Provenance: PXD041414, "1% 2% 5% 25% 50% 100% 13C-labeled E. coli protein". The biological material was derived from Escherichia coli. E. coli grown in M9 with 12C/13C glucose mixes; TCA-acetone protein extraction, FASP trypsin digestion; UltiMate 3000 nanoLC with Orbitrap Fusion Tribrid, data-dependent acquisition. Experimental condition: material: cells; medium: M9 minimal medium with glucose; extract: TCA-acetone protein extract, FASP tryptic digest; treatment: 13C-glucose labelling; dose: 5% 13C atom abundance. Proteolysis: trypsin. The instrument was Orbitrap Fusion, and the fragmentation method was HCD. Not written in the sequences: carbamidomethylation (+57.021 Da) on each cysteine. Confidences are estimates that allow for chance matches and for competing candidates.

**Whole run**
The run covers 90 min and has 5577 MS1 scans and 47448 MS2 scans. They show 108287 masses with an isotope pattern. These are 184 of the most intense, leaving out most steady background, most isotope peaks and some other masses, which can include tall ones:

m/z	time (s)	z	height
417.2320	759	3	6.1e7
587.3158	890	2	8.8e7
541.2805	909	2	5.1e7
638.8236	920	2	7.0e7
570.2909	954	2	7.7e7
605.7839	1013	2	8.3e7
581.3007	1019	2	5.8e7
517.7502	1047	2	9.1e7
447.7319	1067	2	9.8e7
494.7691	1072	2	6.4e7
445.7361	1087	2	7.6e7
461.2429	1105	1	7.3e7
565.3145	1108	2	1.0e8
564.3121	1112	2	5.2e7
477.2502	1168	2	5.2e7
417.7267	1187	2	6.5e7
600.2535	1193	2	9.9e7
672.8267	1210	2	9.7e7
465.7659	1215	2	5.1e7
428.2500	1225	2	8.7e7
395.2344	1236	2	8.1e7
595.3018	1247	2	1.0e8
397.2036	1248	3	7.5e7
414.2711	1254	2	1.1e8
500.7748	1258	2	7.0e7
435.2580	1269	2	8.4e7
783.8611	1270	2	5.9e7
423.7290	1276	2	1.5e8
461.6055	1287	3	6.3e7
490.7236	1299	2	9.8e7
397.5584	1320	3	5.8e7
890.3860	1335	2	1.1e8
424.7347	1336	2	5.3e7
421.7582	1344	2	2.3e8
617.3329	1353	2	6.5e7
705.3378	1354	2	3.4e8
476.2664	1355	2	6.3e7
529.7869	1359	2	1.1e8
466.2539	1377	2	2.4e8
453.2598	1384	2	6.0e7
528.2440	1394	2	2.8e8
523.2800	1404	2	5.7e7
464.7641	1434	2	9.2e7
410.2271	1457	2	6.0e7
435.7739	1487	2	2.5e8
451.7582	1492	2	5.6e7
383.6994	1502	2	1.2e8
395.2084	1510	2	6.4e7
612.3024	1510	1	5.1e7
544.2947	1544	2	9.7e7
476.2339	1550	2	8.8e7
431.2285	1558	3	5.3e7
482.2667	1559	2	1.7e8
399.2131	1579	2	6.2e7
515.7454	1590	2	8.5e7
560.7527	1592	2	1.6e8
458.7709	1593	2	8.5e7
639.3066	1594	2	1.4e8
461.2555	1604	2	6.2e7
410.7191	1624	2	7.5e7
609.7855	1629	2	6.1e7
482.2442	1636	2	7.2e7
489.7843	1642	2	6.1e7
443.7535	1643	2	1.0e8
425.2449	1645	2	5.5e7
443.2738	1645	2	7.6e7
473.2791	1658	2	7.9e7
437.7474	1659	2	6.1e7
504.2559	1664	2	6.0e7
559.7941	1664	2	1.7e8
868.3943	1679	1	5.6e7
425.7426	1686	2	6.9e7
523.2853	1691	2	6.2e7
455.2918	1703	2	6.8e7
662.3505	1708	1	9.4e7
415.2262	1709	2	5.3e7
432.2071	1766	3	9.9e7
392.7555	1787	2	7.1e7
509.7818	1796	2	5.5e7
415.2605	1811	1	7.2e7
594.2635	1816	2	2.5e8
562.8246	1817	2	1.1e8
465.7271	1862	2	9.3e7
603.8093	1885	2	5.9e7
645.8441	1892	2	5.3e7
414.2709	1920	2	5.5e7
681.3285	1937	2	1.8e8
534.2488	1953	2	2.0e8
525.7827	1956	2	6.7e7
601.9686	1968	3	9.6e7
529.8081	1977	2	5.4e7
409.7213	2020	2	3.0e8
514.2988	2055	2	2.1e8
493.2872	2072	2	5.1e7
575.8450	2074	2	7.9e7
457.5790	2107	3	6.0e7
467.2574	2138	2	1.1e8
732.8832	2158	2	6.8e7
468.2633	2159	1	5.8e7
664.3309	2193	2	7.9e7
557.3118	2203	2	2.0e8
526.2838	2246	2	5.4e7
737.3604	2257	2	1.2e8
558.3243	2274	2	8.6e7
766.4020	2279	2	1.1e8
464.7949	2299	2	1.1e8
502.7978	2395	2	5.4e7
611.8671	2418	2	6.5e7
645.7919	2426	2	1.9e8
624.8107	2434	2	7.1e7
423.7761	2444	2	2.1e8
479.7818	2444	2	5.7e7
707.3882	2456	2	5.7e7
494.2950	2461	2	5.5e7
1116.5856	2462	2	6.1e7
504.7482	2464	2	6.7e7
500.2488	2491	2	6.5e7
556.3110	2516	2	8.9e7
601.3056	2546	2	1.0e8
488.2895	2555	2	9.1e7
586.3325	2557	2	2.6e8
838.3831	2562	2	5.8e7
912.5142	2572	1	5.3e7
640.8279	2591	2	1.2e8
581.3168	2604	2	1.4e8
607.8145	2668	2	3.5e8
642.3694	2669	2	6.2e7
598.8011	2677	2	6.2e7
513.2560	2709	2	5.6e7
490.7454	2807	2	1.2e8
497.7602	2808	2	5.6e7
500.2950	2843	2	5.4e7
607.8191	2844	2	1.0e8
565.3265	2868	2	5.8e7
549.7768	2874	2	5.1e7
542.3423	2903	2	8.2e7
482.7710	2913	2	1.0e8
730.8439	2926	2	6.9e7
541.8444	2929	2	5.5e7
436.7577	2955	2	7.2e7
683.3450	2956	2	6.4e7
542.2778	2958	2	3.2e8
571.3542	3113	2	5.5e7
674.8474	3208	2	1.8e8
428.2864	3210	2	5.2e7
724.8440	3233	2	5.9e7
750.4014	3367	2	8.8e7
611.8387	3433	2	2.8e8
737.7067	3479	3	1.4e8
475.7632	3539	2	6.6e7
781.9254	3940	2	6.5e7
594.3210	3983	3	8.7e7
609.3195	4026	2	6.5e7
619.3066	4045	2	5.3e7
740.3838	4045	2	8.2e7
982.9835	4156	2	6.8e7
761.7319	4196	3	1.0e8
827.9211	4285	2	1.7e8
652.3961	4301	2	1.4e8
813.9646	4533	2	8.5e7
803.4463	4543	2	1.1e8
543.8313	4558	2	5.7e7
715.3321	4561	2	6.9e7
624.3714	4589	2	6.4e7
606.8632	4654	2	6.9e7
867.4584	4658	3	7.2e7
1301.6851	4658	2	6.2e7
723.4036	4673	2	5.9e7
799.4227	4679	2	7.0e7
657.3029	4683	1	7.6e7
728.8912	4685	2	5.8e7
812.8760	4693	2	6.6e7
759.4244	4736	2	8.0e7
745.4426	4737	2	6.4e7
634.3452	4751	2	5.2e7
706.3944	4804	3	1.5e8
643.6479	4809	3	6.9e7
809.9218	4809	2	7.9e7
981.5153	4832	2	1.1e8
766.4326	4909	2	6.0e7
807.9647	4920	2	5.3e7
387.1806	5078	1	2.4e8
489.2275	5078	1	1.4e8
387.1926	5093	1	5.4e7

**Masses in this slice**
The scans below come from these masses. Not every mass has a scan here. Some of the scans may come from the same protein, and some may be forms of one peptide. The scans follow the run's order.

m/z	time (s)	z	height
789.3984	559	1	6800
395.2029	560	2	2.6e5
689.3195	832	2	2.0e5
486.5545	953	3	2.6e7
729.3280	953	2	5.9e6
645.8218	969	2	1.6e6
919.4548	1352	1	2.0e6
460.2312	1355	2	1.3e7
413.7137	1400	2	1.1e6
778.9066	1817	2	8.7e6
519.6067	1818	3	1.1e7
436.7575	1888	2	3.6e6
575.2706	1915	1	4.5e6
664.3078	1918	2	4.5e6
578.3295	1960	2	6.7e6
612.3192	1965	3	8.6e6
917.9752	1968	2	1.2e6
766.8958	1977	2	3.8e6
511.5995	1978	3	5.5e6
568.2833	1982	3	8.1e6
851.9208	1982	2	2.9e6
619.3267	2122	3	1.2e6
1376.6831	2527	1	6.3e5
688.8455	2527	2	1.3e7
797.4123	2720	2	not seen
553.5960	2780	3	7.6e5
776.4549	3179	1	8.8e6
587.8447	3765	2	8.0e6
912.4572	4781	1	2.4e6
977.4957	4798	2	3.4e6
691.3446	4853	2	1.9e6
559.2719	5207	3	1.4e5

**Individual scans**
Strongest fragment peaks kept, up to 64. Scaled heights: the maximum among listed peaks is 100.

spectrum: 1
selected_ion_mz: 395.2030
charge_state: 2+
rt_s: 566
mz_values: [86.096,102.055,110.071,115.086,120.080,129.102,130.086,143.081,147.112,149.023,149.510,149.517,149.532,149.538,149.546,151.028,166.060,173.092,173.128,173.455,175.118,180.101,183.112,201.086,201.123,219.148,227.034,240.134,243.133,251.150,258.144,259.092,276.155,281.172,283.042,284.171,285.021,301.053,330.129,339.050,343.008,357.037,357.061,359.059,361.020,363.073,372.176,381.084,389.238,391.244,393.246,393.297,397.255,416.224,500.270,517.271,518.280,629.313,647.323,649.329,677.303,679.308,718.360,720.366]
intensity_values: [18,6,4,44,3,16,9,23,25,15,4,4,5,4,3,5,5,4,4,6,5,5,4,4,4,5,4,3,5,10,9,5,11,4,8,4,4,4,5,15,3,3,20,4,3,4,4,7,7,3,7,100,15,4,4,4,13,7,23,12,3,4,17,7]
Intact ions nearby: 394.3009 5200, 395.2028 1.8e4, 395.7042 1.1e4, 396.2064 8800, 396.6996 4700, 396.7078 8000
Ion assignments: a2 115.086; y1 147.112; y5 647.323; b2 143.081; immonium L/I 86.096; y6 718.360; y1-H2O 129.102; y4 518.280; y2 276.155; y1-NH3 130.086; y2-H2O 258.144; y5-H2O 629.313; y3 389.238; immonium E 102.055; int AEE 330.129; int EEL 372.176; y4-H2O 500.270
Best hit: AAEELEK - 0.99
From: Transaldolase A (talA, P0A869)

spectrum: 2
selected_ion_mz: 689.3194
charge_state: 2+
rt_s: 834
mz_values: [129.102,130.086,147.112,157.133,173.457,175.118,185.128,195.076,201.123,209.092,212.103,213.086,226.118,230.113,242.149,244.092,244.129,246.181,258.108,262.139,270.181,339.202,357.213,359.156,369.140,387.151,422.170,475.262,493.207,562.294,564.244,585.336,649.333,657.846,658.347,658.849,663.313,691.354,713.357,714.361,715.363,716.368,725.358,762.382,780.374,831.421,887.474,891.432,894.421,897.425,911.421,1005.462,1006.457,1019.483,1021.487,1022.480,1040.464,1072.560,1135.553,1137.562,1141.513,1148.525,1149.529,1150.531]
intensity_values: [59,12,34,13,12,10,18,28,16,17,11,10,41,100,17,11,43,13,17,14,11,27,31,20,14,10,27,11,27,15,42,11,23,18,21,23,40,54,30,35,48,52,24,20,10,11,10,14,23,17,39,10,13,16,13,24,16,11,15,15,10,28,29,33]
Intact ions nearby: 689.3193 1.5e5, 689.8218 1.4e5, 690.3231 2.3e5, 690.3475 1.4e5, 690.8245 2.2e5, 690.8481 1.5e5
Ion assignments: b2 230.113; y1-H2O 129.102; y2-H2O 244.129; y5 564.244; y6 663.313; y1 147.112; y10 13C2 1150.531; y10 13C 1149.529; y10 1148.525; y4 493.207; y3 422.170; y7 762.382; b3 359.156; int VAA 242.149; y9 1019.483; y2 262.139; y8 891.432; int EQQ[Deamidated]-H2O 369.140; y1-NH3 130.086; b2-H2O 212.103; int VVA 270.181; int EQQ[Deamidated] 387.151; b2-NH3 213.086
Best hit: TQEQQ[Deamidated]VVAACDK - 0.95 / TQEQ[Deamidated]QVVAACDK - 0.05
Same sequence; the site is what is uncertain.
From: Transaldolase A (talA, P0A869)

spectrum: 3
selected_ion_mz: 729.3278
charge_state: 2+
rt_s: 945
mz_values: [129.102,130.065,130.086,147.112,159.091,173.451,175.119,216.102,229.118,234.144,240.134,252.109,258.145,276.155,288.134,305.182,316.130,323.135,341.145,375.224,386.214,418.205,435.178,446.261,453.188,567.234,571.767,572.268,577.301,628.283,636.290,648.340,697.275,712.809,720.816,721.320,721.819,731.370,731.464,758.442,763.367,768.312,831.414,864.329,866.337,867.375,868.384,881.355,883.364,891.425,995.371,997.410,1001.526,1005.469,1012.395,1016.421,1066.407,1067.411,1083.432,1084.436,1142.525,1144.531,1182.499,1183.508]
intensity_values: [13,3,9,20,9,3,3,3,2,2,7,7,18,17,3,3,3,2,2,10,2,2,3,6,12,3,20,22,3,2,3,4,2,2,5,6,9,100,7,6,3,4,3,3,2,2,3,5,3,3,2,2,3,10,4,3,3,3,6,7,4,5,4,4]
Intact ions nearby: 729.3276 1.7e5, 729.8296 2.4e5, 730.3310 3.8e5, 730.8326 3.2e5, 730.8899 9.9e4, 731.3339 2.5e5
Ion assignments: y10^2 13C 572.268; y10^2 571.767; y1 147.112; y2-H2O 258.145; y2 276.155; y1-H2O 129.102; b3 453.188; y3 375.224; y9 1005.469; immonium W 159.091; y1-NH3 130.086; p-NH3^2 13C2 721.819; b9 13C 1084.436; int HN 252.109; b9 1083.432; y4 446.261; p-NH3^2 13C 721.320; p-NH3^2 720.816; b7 881.355; y10 1142.525; y6 648.340; b8 1012.395; b10 13C 1183.508; b10 1182.499; b2 316.130; y7 763.367; y8 891.425; y5 577.301; b7-NH3 864.329; b4 567.234; b9-NH3 13C 1067.411; b9-NH3 1066.407; y11^2 636.290; b3-H2O 435.178; a2 288.134; b8-NH3 995.371; int VE 229.118
Best hit: WEHNQDAMAVEK - 0.99
From: Transaldolase A (talA, P0A869)

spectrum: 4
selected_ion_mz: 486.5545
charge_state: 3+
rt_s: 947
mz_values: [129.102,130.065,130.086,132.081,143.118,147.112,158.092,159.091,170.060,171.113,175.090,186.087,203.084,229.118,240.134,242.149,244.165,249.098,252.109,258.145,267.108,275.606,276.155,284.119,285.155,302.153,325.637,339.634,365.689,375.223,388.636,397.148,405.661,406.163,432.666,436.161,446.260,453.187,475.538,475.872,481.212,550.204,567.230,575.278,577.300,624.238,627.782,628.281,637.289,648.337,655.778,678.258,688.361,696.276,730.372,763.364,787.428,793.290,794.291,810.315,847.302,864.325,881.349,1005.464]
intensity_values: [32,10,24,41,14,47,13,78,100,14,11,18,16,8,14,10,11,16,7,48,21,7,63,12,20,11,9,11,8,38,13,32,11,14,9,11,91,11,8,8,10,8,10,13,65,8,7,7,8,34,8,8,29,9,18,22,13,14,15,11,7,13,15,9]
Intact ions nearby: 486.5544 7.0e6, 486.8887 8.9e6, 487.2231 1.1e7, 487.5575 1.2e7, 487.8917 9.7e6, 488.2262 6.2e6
Same neutral mass as scan 3, at another charge and at about the same time. Shared peaks include scan 3's y1, y2, y3, y4, y5, y6, y7 and y9.
Ion assignments: y4 446.260; immonium W 159.091; y5 577.300; y2 276.155; y2-H2O 258.145; y1 147.112; y3 375.223; y6 648.337; y1-H2O 129.102; b6-NH3^2 397.148; y1-NH3 130.086; y7 763.364; int EH 267.108; int EH-H2O 249.098; int AM 203.084; b7 881.349; int AV-CO 143.118; int AV 171.113; b6-NH3 793.290; b7-NH3 864.325; b4^2 284.119; b6 810.315; b6^2 405.661; int MAV 302.153; b5-NH3^2 339.634; b3 453.187; int AM-CO 175.090; b4 567.230; b7-NH3^2 432.666; y9 1005.464; int VE 229.118; b4-NH3 550.204; b5-NH3 678.258; int HN 252.109; b4-NH3^2 275.606
Best hit: WEHNQDAMAVEK - 0.99
From: Transaldolase A (talA, P0A869)

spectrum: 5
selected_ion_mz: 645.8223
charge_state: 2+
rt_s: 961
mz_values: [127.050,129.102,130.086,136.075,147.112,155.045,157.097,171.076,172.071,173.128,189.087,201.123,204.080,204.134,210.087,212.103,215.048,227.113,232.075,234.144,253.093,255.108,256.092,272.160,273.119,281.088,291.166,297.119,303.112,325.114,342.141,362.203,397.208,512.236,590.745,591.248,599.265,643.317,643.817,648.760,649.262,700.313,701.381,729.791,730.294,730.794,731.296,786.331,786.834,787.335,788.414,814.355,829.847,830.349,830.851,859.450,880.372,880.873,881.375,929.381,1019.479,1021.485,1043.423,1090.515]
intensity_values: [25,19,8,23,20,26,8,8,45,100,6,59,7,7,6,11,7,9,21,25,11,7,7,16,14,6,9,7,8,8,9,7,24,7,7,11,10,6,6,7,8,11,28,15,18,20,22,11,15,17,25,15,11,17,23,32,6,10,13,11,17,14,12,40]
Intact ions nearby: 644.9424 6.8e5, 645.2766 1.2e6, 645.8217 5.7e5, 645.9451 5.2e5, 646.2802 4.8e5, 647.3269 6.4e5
Ion assignments: a2 173.128; b2 201.123; y11 1090.515; y9 859.450; y7 701.381; y8 788.414; y1 147.112; y1-H2O 129.102; y10 1019.479; b3 272.160; y3 291.166; y1-NH3 130.086; int ACA 303.112; y4 362.203; y2 204.134
Best hit: TVACASPELASGK - 0.99
From: Ribonuclease E (rne, P21513)

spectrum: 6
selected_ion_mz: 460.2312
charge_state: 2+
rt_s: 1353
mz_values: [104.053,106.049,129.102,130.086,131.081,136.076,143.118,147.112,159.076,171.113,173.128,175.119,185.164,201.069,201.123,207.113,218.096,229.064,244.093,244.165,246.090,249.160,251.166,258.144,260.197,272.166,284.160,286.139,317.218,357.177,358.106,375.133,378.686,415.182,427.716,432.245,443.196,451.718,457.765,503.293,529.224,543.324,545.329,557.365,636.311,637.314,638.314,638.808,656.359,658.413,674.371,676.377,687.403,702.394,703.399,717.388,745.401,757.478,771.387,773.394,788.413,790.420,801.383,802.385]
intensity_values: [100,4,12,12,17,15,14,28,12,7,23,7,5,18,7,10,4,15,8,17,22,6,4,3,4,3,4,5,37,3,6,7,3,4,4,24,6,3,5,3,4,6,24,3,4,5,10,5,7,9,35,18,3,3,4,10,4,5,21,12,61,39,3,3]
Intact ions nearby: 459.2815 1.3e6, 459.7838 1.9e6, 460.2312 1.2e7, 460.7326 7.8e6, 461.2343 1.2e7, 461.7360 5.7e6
Ion assignments: immonium M 104.053; y7 788.413; y3 317.218; y6 674.371; y1 147.112; y4 432.245; y5 545.329; b2 246.090; y7-NH3 771.387; b2-NH3 229.064; int GI-CO 143.118; y1-H2O 129.102; y1-NH3 130.086; int NE 244.093; y6-H2O 656.359; int GI 171.113; b3 375.133; b3-NH3 358.106; int LDG 286.139; y2 260.197; a2 218.096; int ELDG 415.182; int NEL 357.177; p-NH3^2 451.718
Best hit: MNELDGIK - 0.99
From: Transaldolase A (talA, P0A869)

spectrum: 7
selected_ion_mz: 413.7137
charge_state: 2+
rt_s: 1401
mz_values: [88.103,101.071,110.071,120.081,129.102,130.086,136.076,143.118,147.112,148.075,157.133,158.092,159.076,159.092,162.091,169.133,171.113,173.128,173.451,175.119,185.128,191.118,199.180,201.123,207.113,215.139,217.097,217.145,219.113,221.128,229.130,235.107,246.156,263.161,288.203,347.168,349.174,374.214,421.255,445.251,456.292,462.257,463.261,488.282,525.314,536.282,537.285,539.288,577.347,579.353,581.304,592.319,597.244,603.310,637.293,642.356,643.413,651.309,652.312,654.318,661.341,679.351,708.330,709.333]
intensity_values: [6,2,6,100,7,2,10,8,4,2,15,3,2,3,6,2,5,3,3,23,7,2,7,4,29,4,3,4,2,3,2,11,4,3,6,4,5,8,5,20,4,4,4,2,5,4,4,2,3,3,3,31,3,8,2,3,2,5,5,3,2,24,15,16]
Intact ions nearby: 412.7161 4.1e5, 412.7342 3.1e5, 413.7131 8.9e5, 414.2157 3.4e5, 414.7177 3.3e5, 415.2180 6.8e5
Ion assignments: immonium F 120.081; y5 592.319; a2 207.113; y6 679.351; y1 175.119; y4 445.251; b2 235.107; y3 374.214; b6 652.312; y2 246.156; int FAQ 347.168; b2-H2O 217.097; y1-NH3 158.092; int FA-CO 191.118; y2-NH3 229.130; immonium Q 101.071; int FA 219.113; y6-H2O 661.341
Best hit: FSFAQAR - 0.99
From: Transaldolase A (talA, P0A869) (or a close relative)

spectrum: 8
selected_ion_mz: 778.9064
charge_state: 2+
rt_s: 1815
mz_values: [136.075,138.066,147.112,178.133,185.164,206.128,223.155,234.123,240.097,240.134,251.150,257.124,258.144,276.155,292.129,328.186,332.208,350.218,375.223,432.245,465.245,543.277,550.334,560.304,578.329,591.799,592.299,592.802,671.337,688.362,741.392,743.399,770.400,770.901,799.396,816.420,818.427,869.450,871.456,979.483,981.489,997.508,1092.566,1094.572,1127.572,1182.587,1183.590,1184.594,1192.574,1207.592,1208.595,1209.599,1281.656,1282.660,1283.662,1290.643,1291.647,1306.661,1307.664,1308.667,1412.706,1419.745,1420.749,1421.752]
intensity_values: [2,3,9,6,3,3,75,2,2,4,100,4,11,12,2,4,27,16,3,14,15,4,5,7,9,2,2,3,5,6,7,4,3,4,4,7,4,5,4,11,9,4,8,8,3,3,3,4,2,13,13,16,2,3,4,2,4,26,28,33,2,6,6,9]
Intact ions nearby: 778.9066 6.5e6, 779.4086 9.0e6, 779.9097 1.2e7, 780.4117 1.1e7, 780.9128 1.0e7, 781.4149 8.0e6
Ion assignments: b2 251.150; a2 223.155; y11 13C2 1308.667; y11 13C 1307.664; b3-H2O 332.208; y11 1306.661; b3 350.218; y10 13C2 1209.599; b4 465.245; y4 432.245; y10 13C 1208.595; y10 1207.592; y2 276.155; y2-H2O 258.144; y8 979.483; y1 147.112; y12 13C2 1421.752; b5 578.329; y9 1092.566; b6 741.392; y5 560.304; y7 816.420; y12 13C 1420.749; y12 1419.745; y6 688.362; b7 869.450; y6-NH3 671.337; a5 550.334; y5-NH3 543.277; p-NH3^2 13C 770.901; int QQ 257.124; b10 13C2 1184.594; y7-NH3 799.396; int LVD 328.186; b11 13C2 1283.662; b8 997.508; b10 13C 1183.590; b10 1182.587; b11 13C 1282.660; y3 375.223; b10^2 13C2 592.802; p-NH3^2 770.400; b11 1281.656; b10^2 13C 592.299; b10^2 591.799; int YQ 292.129; immonium Y 136.075
Best hit: HLVDLYQQQGVEK - 0.99
From: Transaldolase A (talA, P0A869)

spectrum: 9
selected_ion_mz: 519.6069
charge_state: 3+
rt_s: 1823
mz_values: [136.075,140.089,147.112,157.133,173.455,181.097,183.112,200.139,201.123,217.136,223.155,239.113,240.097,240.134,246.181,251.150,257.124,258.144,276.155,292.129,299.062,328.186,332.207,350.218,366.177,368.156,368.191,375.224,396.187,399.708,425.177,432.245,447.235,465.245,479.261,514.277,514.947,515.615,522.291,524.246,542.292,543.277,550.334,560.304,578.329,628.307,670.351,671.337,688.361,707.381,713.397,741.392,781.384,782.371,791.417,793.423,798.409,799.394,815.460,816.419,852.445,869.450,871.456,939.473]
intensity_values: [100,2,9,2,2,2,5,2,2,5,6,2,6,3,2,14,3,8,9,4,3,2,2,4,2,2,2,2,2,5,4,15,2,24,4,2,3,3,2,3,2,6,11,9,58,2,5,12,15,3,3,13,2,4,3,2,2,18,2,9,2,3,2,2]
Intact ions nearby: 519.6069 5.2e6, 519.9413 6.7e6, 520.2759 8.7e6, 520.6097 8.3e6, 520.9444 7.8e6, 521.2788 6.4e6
Same neutral mass as scan 8, in a different charge state and at about the same time. Recurring here: that scan's b7, y1, y2, y3, y4, y5, y6 and y7.
Ion assignments: immonium Y 136.075; b5 578.329; b4 465.245; y7-NH3 799.394; y6 688.361; y4 432.245; b2 251.150; b6 741.392; y6-NH3 671.337; a5 550.334; y7 816.419; y1 147.112; y2 276.155; y5 560.304; y2-H2O 258.144; y5-NH3 543.277; a2 223.155; y6-H2O 670.351; y7-H2O^2 399.708; int YQ 292.129; b3 350.218; a6 713.397; int QQ 257.124; b7 869.450; y7-H2O 798.409; y5-H2O 542.292; b3-H2O 332.207; y3 375.224; int LVD 328.186; b4-H2O 447.235
Best hit: HLVDLYQQQGVEK - 0.99
From: Transaldolase A (talA, P0A869)

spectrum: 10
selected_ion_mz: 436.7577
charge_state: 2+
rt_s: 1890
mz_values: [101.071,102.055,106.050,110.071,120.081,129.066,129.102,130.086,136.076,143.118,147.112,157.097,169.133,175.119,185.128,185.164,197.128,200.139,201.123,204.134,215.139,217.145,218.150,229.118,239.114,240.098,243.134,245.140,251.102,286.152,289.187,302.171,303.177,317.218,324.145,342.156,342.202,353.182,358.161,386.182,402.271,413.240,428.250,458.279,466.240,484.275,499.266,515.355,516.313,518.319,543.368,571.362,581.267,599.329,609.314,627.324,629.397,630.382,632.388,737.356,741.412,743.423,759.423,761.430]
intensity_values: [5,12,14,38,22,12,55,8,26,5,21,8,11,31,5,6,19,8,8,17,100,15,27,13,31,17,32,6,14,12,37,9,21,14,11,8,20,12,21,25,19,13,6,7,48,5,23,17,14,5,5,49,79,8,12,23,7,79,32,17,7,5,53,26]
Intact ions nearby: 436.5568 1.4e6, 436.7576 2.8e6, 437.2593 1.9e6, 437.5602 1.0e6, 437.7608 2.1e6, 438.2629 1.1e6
Ion assignments: a2 215.139; y6 630.382; y1-H2O 129.102; y7 759.423; y3 289.187; b2 243.134; y2 218.150; y1 147.112; b3 358.161; int DLL 342.202; y4 402.271; y5 515.355; int DLLA 413.240; immonium E 102.055; y2-NH3 201.123; y1-NH3 130.086; y2-H2O 200.139; y7-H2O 741.412
Best hit: LEDLLAAK - 0.99
From: Transaldolase A (talA, P0A869)

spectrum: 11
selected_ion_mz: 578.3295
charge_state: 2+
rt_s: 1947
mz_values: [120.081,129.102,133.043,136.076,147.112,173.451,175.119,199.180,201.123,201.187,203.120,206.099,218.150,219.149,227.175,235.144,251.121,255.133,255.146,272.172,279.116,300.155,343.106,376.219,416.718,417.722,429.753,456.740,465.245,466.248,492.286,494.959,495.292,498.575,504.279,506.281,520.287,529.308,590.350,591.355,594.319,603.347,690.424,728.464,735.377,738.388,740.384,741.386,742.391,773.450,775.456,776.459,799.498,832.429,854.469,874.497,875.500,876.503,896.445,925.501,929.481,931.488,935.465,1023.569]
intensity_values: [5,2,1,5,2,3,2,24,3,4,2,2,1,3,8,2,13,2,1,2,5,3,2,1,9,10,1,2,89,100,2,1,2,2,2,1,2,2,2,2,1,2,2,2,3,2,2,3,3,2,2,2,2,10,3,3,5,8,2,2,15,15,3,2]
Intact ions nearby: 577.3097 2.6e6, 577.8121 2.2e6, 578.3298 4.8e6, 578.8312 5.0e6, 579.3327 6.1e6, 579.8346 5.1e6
Ion assignments: y8^2 465.245; a2 199.180; y8 929.481; y7 832.429; y7^2 416.718; b2 227.175; immonium F 120.081; y6 735.377; y1 175.119; y4 520.287; y2 272.172; y2-NH3 255.146
Best hit: LIPPSQTFPR - 0.99
From: Transaldolase A (talA, P0A869)

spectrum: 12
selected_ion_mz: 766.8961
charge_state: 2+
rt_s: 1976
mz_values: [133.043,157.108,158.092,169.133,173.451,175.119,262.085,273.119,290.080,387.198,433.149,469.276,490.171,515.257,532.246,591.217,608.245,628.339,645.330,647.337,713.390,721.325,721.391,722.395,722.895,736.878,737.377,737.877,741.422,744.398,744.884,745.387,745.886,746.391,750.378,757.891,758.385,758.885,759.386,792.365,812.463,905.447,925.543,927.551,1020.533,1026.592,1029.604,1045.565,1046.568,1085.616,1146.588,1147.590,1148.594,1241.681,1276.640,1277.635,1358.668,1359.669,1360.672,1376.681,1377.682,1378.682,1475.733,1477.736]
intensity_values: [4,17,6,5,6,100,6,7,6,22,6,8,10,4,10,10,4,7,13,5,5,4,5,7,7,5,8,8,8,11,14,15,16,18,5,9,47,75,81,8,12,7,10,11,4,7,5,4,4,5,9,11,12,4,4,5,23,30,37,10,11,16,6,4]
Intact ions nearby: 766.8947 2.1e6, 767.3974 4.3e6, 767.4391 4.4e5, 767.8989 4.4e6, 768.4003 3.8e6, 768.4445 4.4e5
Ion assignments: y1 175.119; p-NH3^2 13C2 759.386; p-NH3^2 13C 758.885; p-NH3^2 758.385; b12 13C2 1360.672; b12 13C 1359.669; b12 1358.668; b3 387.198; y1-H2O 157.108; y12 13C2 1378.682; y10 13C2 1148.594; b7 812.463; y10 13C 1147.590; y12 13C 1377.682; y12 1376.681; b8 925.543; y4-NH3 490.171; y5-NH3 591.217; p-H2O^2 757.891; y10 1146.588; y7 792.365; b6 741.422; y8 905.447; b9 1026.592; b5 628.339; y2-NH3 273.119; y1-NH3 158.092; y3-NH3 433.149; y5 608.245; y6 721.325; immonium C(cam) 133.043; b4 515.257
Best hit: RTEQILALTGCDR - 0.99
From: Transaldolase A (talA, P0A869)

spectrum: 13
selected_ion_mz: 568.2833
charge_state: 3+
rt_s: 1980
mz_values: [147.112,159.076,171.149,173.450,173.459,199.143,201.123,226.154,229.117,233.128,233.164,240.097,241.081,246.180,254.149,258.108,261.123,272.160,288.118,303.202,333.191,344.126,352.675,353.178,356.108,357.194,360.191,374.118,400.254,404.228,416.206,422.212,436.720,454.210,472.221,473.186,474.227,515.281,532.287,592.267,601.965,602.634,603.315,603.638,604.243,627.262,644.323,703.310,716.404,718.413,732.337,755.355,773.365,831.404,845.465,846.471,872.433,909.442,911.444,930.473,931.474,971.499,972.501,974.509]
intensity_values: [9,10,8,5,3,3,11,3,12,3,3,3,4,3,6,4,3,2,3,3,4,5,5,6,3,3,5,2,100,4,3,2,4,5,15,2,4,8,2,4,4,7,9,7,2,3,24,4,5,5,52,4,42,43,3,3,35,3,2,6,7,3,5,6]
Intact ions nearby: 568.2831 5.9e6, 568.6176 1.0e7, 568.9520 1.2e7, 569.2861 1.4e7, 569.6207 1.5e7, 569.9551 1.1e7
Ion assignments: y4 400.254; b6 732.337; b7 831.404; y7 773.365; y8 872.433; y6 644.323; b4 472.221; int VE 229.117; int VE-CO 201.123; y1 147.112; y5 515.281; int VV-CO 171.149; b8 13C 931.474; b8 930.473; int PGV 254.149; int PYV 360.191; b4-H2O 454.210; int PMD 344.126; y7-H2O 755.355; int PMDPYV 703.310; y8^2 436.720; b2 226.154; int VV 199.143; y9 971.499; int PY-CO 233.128; y3 303.202; int EED-H2O 356.108; int PY 261.123; b3 357.194; b7^2 416.206; y2 246.180; int PMDPY 604.243; int VEED 473.186; int EED 374.118
Best hit: KPMDPYVVEEDPGVK - 0.99
From: Transaldolase A (talA, P0A869)

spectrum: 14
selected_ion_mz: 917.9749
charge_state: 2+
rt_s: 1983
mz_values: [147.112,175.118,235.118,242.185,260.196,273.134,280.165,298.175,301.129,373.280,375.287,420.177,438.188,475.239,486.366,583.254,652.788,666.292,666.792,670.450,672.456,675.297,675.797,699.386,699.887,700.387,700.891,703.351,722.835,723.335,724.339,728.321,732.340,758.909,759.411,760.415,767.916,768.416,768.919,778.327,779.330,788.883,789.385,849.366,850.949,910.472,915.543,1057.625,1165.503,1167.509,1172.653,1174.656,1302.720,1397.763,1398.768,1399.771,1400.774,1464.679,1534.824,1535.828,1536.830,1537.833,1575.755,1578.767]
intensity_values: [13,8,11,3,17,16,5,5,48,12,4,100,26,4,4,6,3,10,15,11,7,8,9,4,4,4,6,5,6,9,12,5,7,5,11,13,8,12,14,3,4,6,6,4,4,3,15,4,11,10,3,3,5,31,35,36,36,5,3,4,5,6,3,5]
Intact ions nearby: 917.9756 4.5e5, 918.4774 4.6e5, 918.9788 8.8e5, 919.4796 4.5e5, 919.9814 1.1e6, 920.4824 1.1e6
Ion assignments: b3-H2O 420.177; b2 301.129; y13 13C3 1400.774; y13 13C2 1399.771; y13 13C 1398.768; y13 1397.763; b3 438.188; y2 260.196; a2 273.134; b12-H2O^2 13C 666.792; y14^2 13C2 768.919; y1 147.112; y14^2 13C 768.416; y3 373.280; b10 1165.503; y6 670.450; int HP 235.118; b12-H2O^2 666.292; b12^2 13C 675.797; b13-H2O^2 13C 723.335; b12^2 675.297; y14^2 767.916; b13-H2O^2 722.835; b10^2 583.254; y14 13C3 1537.833; y13^2 13C3 700.891; y14-H2O^2 758.909; y14 13C2 1536.830; int PSL 298.175; int PSL-H2O 280.165; y10 1057.625; y13^2 13C2 700.387; y14 13C 1535.828; y4 486.366; y13^2 13C 699.887; y13^2 699.386; b7 849.366; y2-H2O 242.185; b6 778.327; y14 1534.824; y11 1172.653; b14 1575.755
Best hit: HYHPQDATTNPSLLLK - 0.99
From: Transaldolase A (talA, P0A869)

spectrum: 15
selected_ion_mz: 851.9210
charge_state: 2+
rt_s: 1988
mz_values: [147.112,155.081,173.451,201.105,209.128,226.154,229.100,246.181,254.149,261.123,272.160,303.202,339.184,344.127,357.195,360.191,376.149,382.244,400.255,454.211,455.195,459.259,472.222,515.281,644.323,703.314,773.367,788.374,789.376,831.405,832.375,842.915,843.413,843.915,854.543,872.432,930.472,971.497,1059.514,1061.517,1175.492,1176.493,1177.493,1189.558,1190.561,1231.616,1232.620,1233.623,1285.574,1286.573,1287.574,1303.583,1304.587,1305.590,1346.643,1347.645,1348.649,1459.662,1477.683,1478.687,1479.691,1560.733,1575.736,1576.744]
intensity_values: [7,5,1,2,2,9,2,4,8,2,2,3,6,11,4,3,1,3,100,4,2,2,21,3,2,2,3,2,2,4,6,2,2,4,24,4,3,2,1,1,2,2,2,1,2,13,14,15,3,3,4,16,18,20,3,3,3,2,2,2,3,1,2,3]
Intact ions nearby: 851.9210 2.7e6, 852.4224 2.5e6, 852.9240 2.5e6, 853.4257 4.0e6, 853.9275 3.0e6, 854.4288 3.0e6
Same neutral mass as scan 13, at another charge and at about the same time. Shared peaks include scan 13's y2, y3, y4, y5, y6, y7, y8 and y9.
Ion assignments: y4 400.255; b4 472.222; b11 13C2 1305.590; b11 13C 1304.587; b11 1303.583; y11 13C2 1233.623; y11 13C 1232.620; y11 1231.616; int PMD 344.127; b2 226.154; int PGV 254.149; y1 147.112; b3-H2O 339.184; int PG 155.081; y2 246.181; b4-H2O 454.211; y8 872.432; b7 831.405; p-NH3^2 13C 843.915; b11-H2O 13C2 1287.574; b3 357.195; int PYV 360.191; b11-H2O 13C 1286.573; y3 303.202; y12 13C2 1348.649; y12 13C 1347.645; b8 930.472; y13 13C2 1479.691; y12 1346.643; b11-H2O 1285.574; y5 515.281; y7 773.367; y4-H2O 382.244; p-NH3^2 843.413; int PY 261.123; int PYVV 459.259; int PMDPYV 703.314; y13 13C 1478.687; int PM-CO 201.105; y13 1477.683; y13-H2O 1459.662; b4-NH3 455.195; y6 644.323; b2-NH3 209.128; y9 971.497; int PM 229.100; p-H2O^2 842.915; int DPY 376.149; b9 1059.514
Best hit: KPMDPYVVEEDPGVK - 0.99
From: Transaldolase A (talA, P0A869)

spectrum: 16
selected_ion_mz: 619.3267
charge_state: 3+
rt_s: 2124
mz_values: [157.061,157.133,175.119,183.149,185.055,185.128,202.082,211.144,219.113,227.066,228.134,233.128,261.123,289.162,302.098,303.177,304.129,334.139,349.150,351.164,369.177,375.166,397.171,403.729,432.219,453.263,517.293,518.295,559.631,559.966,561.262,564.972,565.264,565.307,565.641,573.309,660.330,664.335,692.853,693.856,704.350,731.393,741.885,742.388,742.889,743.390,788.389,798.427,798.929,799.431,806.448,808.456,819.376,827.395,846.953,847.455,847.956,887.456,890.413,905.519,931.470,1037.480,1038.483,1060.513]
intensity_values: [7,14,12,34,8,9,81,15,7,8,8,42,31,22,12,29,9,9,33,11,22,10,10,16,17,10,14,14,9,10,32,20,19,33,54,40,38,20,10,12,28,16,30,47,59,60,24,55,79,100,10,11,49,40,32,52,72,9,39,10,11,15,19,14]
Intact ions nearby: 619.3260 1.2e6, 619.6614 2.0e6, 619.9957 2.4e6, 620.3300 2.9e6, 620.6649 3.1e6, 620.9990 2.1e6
Ion assignments: y13^2 13C2 799.431; y13^2 13C 798.929; y14^2 13C2 847.956; y12^2 13C3 743.390; y12^2 13C2 742.889; y13^2 798.427; y14^3 13C2 565.641; y14^2 13C 847.455; y12^2 13C 742.388; a2 233.128; y5 660.330; y14^3 13C 565.307; y4 561.262; y14^2 846.953; b2 261.123; y12^2 741.885; y2 303.177; y6 788.389; y14^3 564.972; y3 432.219; y1 175.119; y7 887.456
Best hit: YPIVRPQDVQVEEQR - 0.99
From: Ribonuclease E (rne, P21513)

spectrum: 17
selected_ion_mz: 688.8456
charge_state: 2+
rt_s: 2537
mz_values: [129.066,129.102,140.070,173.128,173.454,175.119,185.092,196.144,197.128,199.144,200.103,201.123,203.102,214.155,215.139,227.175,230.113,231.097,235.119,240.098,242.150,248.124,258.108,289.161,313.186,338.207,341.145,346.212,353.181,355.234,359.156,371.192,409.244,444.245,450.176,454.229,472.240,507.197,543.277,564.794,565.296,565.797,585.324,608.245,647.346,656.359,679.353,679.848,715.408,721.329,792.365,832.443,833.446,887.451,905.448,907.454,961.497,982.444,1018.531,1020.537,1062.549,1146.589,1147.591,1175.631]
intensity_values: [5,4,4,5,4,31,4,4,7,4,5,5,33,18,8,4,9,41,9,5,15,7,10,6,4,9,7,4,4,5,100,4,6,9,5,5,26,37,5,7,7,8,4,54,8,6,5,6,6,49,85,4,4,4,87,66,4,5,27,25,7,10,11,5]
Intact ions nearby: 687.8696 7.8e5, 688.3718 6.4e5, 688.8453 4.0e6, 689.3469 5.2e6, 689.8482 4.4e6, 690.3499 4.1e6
Relative to scan 12, the neutral mass is about 156.10 Da lighter. Shared peaks include that scan's y1, y5, y6, y7, y8 and y10. Shifted by that mass: that scan's b3 to 231.097 (b2 here), b4 to 359.156 (b3 here), b5 to 472.240 (b4 here), b6 to 585.324 (b5 here), b7 to 656.359 (b6 here).
Ion assignments: b3 359.156; y8 905.448; y7 792.365; y5 608.245; y6 721.329; b2 231.097; y4 507.197; a2 203.102; y1 175.119; y9 1018.531; b4 472.240; int QI-CO 214.155; int QI 242.150; y10 13C 1147.591; y10 1146.589; int EQ 258.108; a4 444.245; int EQ-CO 230.113; int LT 215.139; y10-H2O^2 13C2 565.797; b3-H2O 341.145; y10-H2O^2 13C 565.296; int LT-H2O 197.128; y10-H2O^2 564.794; b6 656.359; y3 450.176; int EQ-H2O 240.098; int QIL 355.234; b4-H2O 454.229; int EQI-H2O 353.181; int IL 227.175; b5 585.324; int EQI 371.192
Best hit: TEQILALTGCDR - 0.99
From: Transaldolase A (talA, P0A869)

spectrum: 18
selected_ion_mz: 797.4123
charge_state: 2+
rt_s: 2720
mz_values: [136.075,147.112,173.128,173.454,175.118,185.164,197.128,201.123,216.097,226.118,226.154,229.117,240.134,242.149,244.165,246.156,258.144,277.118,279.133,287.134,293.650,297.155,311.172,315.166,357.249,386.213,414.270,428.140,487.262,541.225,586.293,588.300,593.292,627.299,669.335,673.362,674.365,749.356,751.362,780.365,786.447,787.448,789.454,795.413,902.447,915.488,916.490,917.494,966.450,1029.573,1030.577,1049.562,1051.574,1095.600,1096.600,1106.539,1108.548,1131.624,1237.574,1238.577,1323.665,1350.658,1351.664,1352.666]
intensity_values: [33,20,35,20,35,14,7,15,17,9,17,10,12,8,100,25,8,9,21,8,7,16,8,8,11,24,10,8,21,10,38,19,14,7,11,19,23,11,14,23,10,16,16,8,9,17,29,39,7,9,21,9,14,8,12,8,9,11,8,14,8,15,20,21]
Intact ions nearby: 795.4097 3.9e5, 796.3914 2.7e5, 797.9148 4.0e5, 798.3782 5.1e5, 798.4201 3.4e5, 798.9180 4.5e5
Ion assignments: y2 244.165; immonium Y 136.075; b12 13C2 1352.666; b12 13C 1351.664; y1 147.112; y2-H2O 226.154; b3-H2O 297.155; b12 1350.658; y3 357.249; y9 1049.562; b10 1106.539; b3 315.166; b11 1237.574
Best hit: KGEETPTLSYMLPK - 0.90
From: Ribonuclease E (rne, P21513)

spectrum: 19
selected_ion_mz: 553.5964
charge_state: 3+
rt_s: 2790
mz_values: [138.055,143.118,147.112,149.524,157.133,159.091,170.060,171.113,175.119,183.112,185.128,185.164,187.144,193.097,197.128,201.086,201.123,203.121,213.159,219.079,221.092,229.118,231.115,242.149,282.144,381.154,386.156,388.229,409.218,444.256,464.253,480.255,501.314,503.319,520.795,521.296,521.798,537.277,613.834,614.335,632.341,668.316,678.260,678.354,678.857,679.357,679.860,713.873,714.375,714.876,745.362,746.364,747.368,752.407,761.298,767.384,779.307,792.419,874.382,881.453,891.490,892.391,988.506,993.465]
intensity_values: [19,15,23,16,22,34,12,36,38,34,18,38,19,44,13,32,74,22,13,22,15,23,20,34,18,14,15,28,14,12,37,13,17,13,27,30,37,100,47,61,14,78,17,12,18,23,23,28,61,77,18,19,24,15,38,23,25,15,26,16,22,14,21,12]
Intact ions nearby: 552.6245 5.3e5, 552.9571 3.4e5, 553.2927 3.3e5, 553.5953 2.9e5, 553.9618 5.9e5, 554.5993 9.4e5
Ion assignments: y5 537.277; y6 668.316; b6-H2O 761.298; y1 175.119; b7-H2O 874.382; b6 779.307; y7 767.384; b5 678.260; b3 386.156; y3 409.218; b6-H2O^2 381.154; b7 892.391; y4 480.255
Best hit: [Gln->pyro-Glu]-QHHYETIVMGASFR - 0.99
From: Transaldolase A (talA, P0A869)

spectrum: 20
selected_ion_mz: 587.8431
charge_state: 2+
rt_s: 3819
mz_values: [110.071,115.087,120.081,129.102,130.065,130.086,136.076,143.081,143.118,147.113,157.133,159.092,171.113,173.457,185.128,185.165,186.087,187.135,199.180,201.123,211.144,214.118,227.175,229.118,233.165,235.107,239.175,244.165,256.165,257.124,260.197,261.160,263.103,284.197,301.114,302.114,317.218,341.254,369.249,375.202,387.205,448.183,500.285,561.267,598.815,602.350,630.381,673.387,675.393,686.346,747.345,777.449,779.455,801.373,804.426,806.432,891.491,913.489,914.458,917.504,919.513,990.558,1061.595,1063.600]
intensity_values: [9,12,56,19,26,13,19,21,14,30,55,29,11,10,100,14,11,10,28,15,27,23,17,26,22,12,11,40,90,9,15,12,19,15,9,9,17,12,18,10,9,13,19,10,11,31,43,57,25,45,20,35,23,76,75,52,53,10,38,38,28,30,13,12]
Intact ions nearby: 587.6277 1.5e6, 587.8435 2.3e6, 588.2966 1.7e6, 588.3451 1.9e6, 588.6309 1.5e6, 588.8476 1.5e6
Ion assignments: b2 185.128; immonium F 120.081; a2 157.133; y8 891.491; y6 630.381; y7 777.449; y9 990.558; y1 147.113; y1-H2O 129.102; y2 260.197; b3 284.197; y10 1061.595; y1-NH3 130.086
Best hit: LAVNFGAEILK - 0.99
From: Transaldolase A (talA, P0A869)

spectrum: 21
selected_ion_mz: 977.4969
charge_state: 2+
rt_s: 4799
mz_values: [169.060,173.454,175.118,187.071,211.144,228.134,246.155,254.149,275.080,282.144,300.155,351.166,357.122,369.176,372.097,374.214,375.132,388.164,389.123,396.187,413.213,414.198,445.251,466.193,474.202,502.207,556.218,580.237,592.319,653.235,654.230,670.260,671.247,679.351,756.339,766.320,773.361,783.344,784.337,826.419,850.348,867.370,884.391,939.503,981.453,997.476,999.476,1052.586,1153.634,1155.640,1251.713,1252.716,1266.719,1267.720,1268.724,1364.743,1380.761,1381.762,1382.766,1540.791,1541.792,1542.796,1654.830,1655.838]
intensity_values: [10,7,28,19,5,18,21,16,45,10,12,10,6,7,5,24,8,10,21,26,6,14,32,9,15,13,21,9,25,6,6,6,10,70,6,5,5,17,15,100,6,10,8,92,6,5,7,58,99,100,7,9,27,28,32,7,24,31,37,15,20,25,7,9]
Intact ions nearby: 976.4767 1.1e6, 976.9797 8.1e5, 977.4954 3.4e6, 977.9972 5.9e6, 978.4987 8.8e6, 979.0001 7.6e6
Against scan 7, the neutral mass is about 1127.57 Da heavier. Shared peaks include that scan's y1, y2, y3, y4, y5 and y6.
Ion assignments: y7 826.419; y10 1153.634; y8 939.503; y6 679.351; y9 1052.586; int NC 275.080; y12 13C2 1382.766; y4 445.251; y11 13C2 1268.724; y12 13C 1381.762; y11 13C 1267.720; y1 175.118; y11 1266.719; b4-H2O 396.187; y13 13C2 1542.796; y5 592.319; y3 374.214; y12 1380.761; y2 246.155; int NCN 389.123; b5-H2O 556.218; y13 13C 1541.792; b2 187.071; int IN 228.134; b7-H2O 783.344; y13 1540.791; b4 414.198; int INCN 502.207; b3 300.155; int INC 388.164; b2-H2O 169.060; b6-NH3 671.247; b3-H2O 282.144; y14 13C 1655.838; b8-H2O 884.391; y14 1654.830; b6-H2O 670.260; b9-H2O 997.476
Best hit: EGINCNLTLLFSFAQAR - 0.99
From: Transaldolase A (talA, P0A869) (or a close relative)

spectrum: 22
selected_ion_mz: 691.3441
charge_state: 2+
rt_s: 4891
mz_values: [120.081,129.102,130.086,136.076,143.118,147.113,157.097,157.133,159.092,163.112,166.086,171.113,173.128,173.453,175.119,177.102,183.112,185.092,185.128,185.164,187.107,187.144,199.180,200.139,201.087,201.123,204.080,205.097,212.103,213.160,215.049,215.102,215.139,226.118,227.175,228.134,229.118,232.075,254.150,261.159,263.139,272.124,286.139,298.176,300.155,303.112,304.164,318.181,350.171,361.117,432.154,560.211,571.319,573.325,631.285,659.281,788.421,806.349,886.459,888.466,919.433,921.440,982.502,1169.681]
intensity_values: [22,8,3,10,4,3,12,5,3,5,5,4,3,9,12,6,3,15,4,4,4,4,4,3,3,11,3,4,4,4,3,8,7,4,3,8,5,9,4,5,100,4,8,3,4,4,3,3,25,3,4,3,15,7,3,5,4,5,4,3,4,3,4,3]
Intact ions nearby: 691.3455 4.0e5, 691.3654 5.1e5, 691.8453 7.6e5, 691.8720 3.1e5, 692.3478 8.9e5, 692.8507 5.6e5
Ion assignments: y2 263.139; y3 350.171; immonium F 120.081; int SP 185.092; int GV 157.097; int IS 201.123; b2 232.075; int AGV 228.134; int GV-CO 129.102; b7 659.281; int FL 261.159; y1 166.086; b8 806.349; int LI-CO 199.180; b4 432.154; b3 303.112; b9 919.433; int AEA 272.124; int CAE 361.117; int LI 227.175; int IS-CO 173.128; int ISP 298.176; int IS-H2O 183.112; int AE 201.087; b6 560.211; int GVF 304.164; a7 631.285; a2 204.080
Best hit: ACAEAGVFLISPF - 0.99
From: Transaldolase A (talA, P0A869) (or a close relative)

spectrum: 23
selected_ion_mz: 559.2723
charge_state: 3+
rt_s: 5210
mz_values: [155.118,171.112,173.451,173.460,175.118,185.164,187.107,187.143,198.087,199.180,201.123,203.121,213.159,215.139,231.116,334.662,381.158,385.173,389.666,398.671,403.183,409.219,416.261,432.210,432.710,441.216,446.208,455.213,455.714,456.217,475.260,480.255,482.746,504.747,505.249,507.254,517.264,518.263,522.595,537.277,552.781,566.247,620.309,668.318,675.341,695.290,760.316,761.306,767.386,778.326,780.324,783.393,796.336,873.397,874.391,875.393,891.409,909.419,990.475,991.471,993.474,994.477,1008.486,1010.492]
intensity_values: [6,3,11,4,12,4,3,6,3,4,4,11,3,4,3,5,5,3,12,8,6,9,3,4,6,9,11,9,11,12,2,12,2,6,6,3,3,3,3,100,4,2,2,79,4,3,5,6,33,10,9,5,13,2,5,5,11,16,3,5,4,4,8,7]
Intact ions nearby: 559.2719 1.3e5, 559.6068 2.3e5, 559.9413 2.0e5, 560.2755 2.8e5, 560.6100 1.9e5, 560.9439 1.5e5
Compared with scan 19, the neutral mass is about 17.03 Da heavier. Shared peaks include that scan's y1, y3, y4, y5, y6 and y7. Moved by the same mass: that scan's b3 to 403.183, b5 to 695.290, b6 to 796.336, b7 to 909.419.
Ion assignments: y5 537.277; y6 668.318; y7 767.386; b7 909.419; b6 796.336; y4 480.255; b6-H2O^2 389.666; y1 175.118; b7-H2O^2 446.208; b7-H2O 891.409; int VM-CO 203.121; b6-H2O 778.326; b7^2 455.213; y3 409.219; b6^2 398.671; b8 1008.486; b8^2 13C 505.249; b8^2 504.747; int TI-CO 187.143; b3 403.183; b8-NH3 991.471; y6^2 334.662; int TI 215.139; int IV-CO 185.164; b5 695.290; b8-H2O 990.475; b3-H2O 385.173; int VM 231.116; int IV 213.159; b4 566.247; y9-NH3^2 482.746
Best hit: QHHYETIVMGASFR - 0.99
From: Transaldolase A (talA, P0A869)

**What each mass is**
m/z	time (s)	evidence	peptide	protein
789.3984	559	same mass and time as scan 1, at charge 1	AAEELEK	talA
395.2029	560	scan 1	AAEELEK	talA
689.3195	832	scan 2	TQEQQ[Deamidated]VVAACDK (site uncertain)	talA
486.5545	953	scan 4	WEHNQDAMAVEK	talA
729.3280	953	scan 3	WEHNQDAMAVEK	talA
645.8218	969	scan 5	TVACASPELASGK	rne
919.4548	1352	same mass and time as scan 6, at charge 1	MNELDGIK	talA
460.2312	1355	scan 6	MNELDGIK	talA
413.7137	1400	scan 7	FSFAQAR	talA (or a close relative)
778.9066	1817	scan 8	HLVDLYQQQGVEK	talA
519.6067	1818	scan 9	HLVDLYQQQGVEK	talA
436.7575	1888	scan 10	LEDLLAAK	talA
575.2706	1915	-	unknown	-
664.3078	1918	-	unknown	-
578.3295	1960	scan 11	LIPPSQTFPR	talA
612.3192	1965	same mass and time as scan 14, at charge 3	HYHPQDATTNPSLLLK	talA
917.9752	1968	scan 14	HYHPQDATTNPSLLLK	talA
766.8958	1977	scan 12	RTEQILALTGCDR	talA
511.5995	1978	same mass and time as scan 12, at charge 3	RTEQILALTGCDR	talA
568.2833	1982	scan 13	KPMDPYVVEEDPGVK	talA
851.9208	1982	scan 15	KPMDPYVVEEDPGVK	talA
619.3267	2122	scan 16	YPIVRPQDVQVEEQR	rne
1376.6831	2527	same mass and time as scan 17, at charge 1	TEQILALTGCDR	talA
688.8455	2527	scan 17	TEQILALTGCDR	talA
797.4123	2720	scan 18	KGEETPTLSYMLPK	rne
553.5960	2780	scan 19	[Gln->pyro-Glu]-QHHYETIVMGASFR	talA
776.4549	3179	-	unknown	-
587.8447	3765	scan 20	LAVNFGAEILK	talA
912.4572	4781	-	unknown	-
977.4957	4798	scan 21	EGINCNLTLLFSFAQAR	talA (or a close relative)
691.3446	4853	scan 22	ACAEAGVFLISPF	talA (or a close relative)
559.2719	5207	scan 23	QHHYETIVMGASFR	talA

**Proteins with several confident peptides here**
- Scans 1, 2, 3, 4, 6, 7, 8, 9, 10, 11, 12, 13, 14, 15, 17, 19, 20, 21, 22 and 23: 16 peptides of Transaldolase A (talA, P0A869). These scans cover residues 1-8, 25-40, 64-86, 113-125, 141-177, 189-203, 214-240, 262-271, 282-293 and 308-315 of its 316 residues. 3 of the peptides could also come from a close relative.
- Scans 5, 16 and 18: 3 peptides of Ribonuclease E (rne, P21513). These scans cover residues 491-504, 829-841 and 846-860 of its 1061 residues.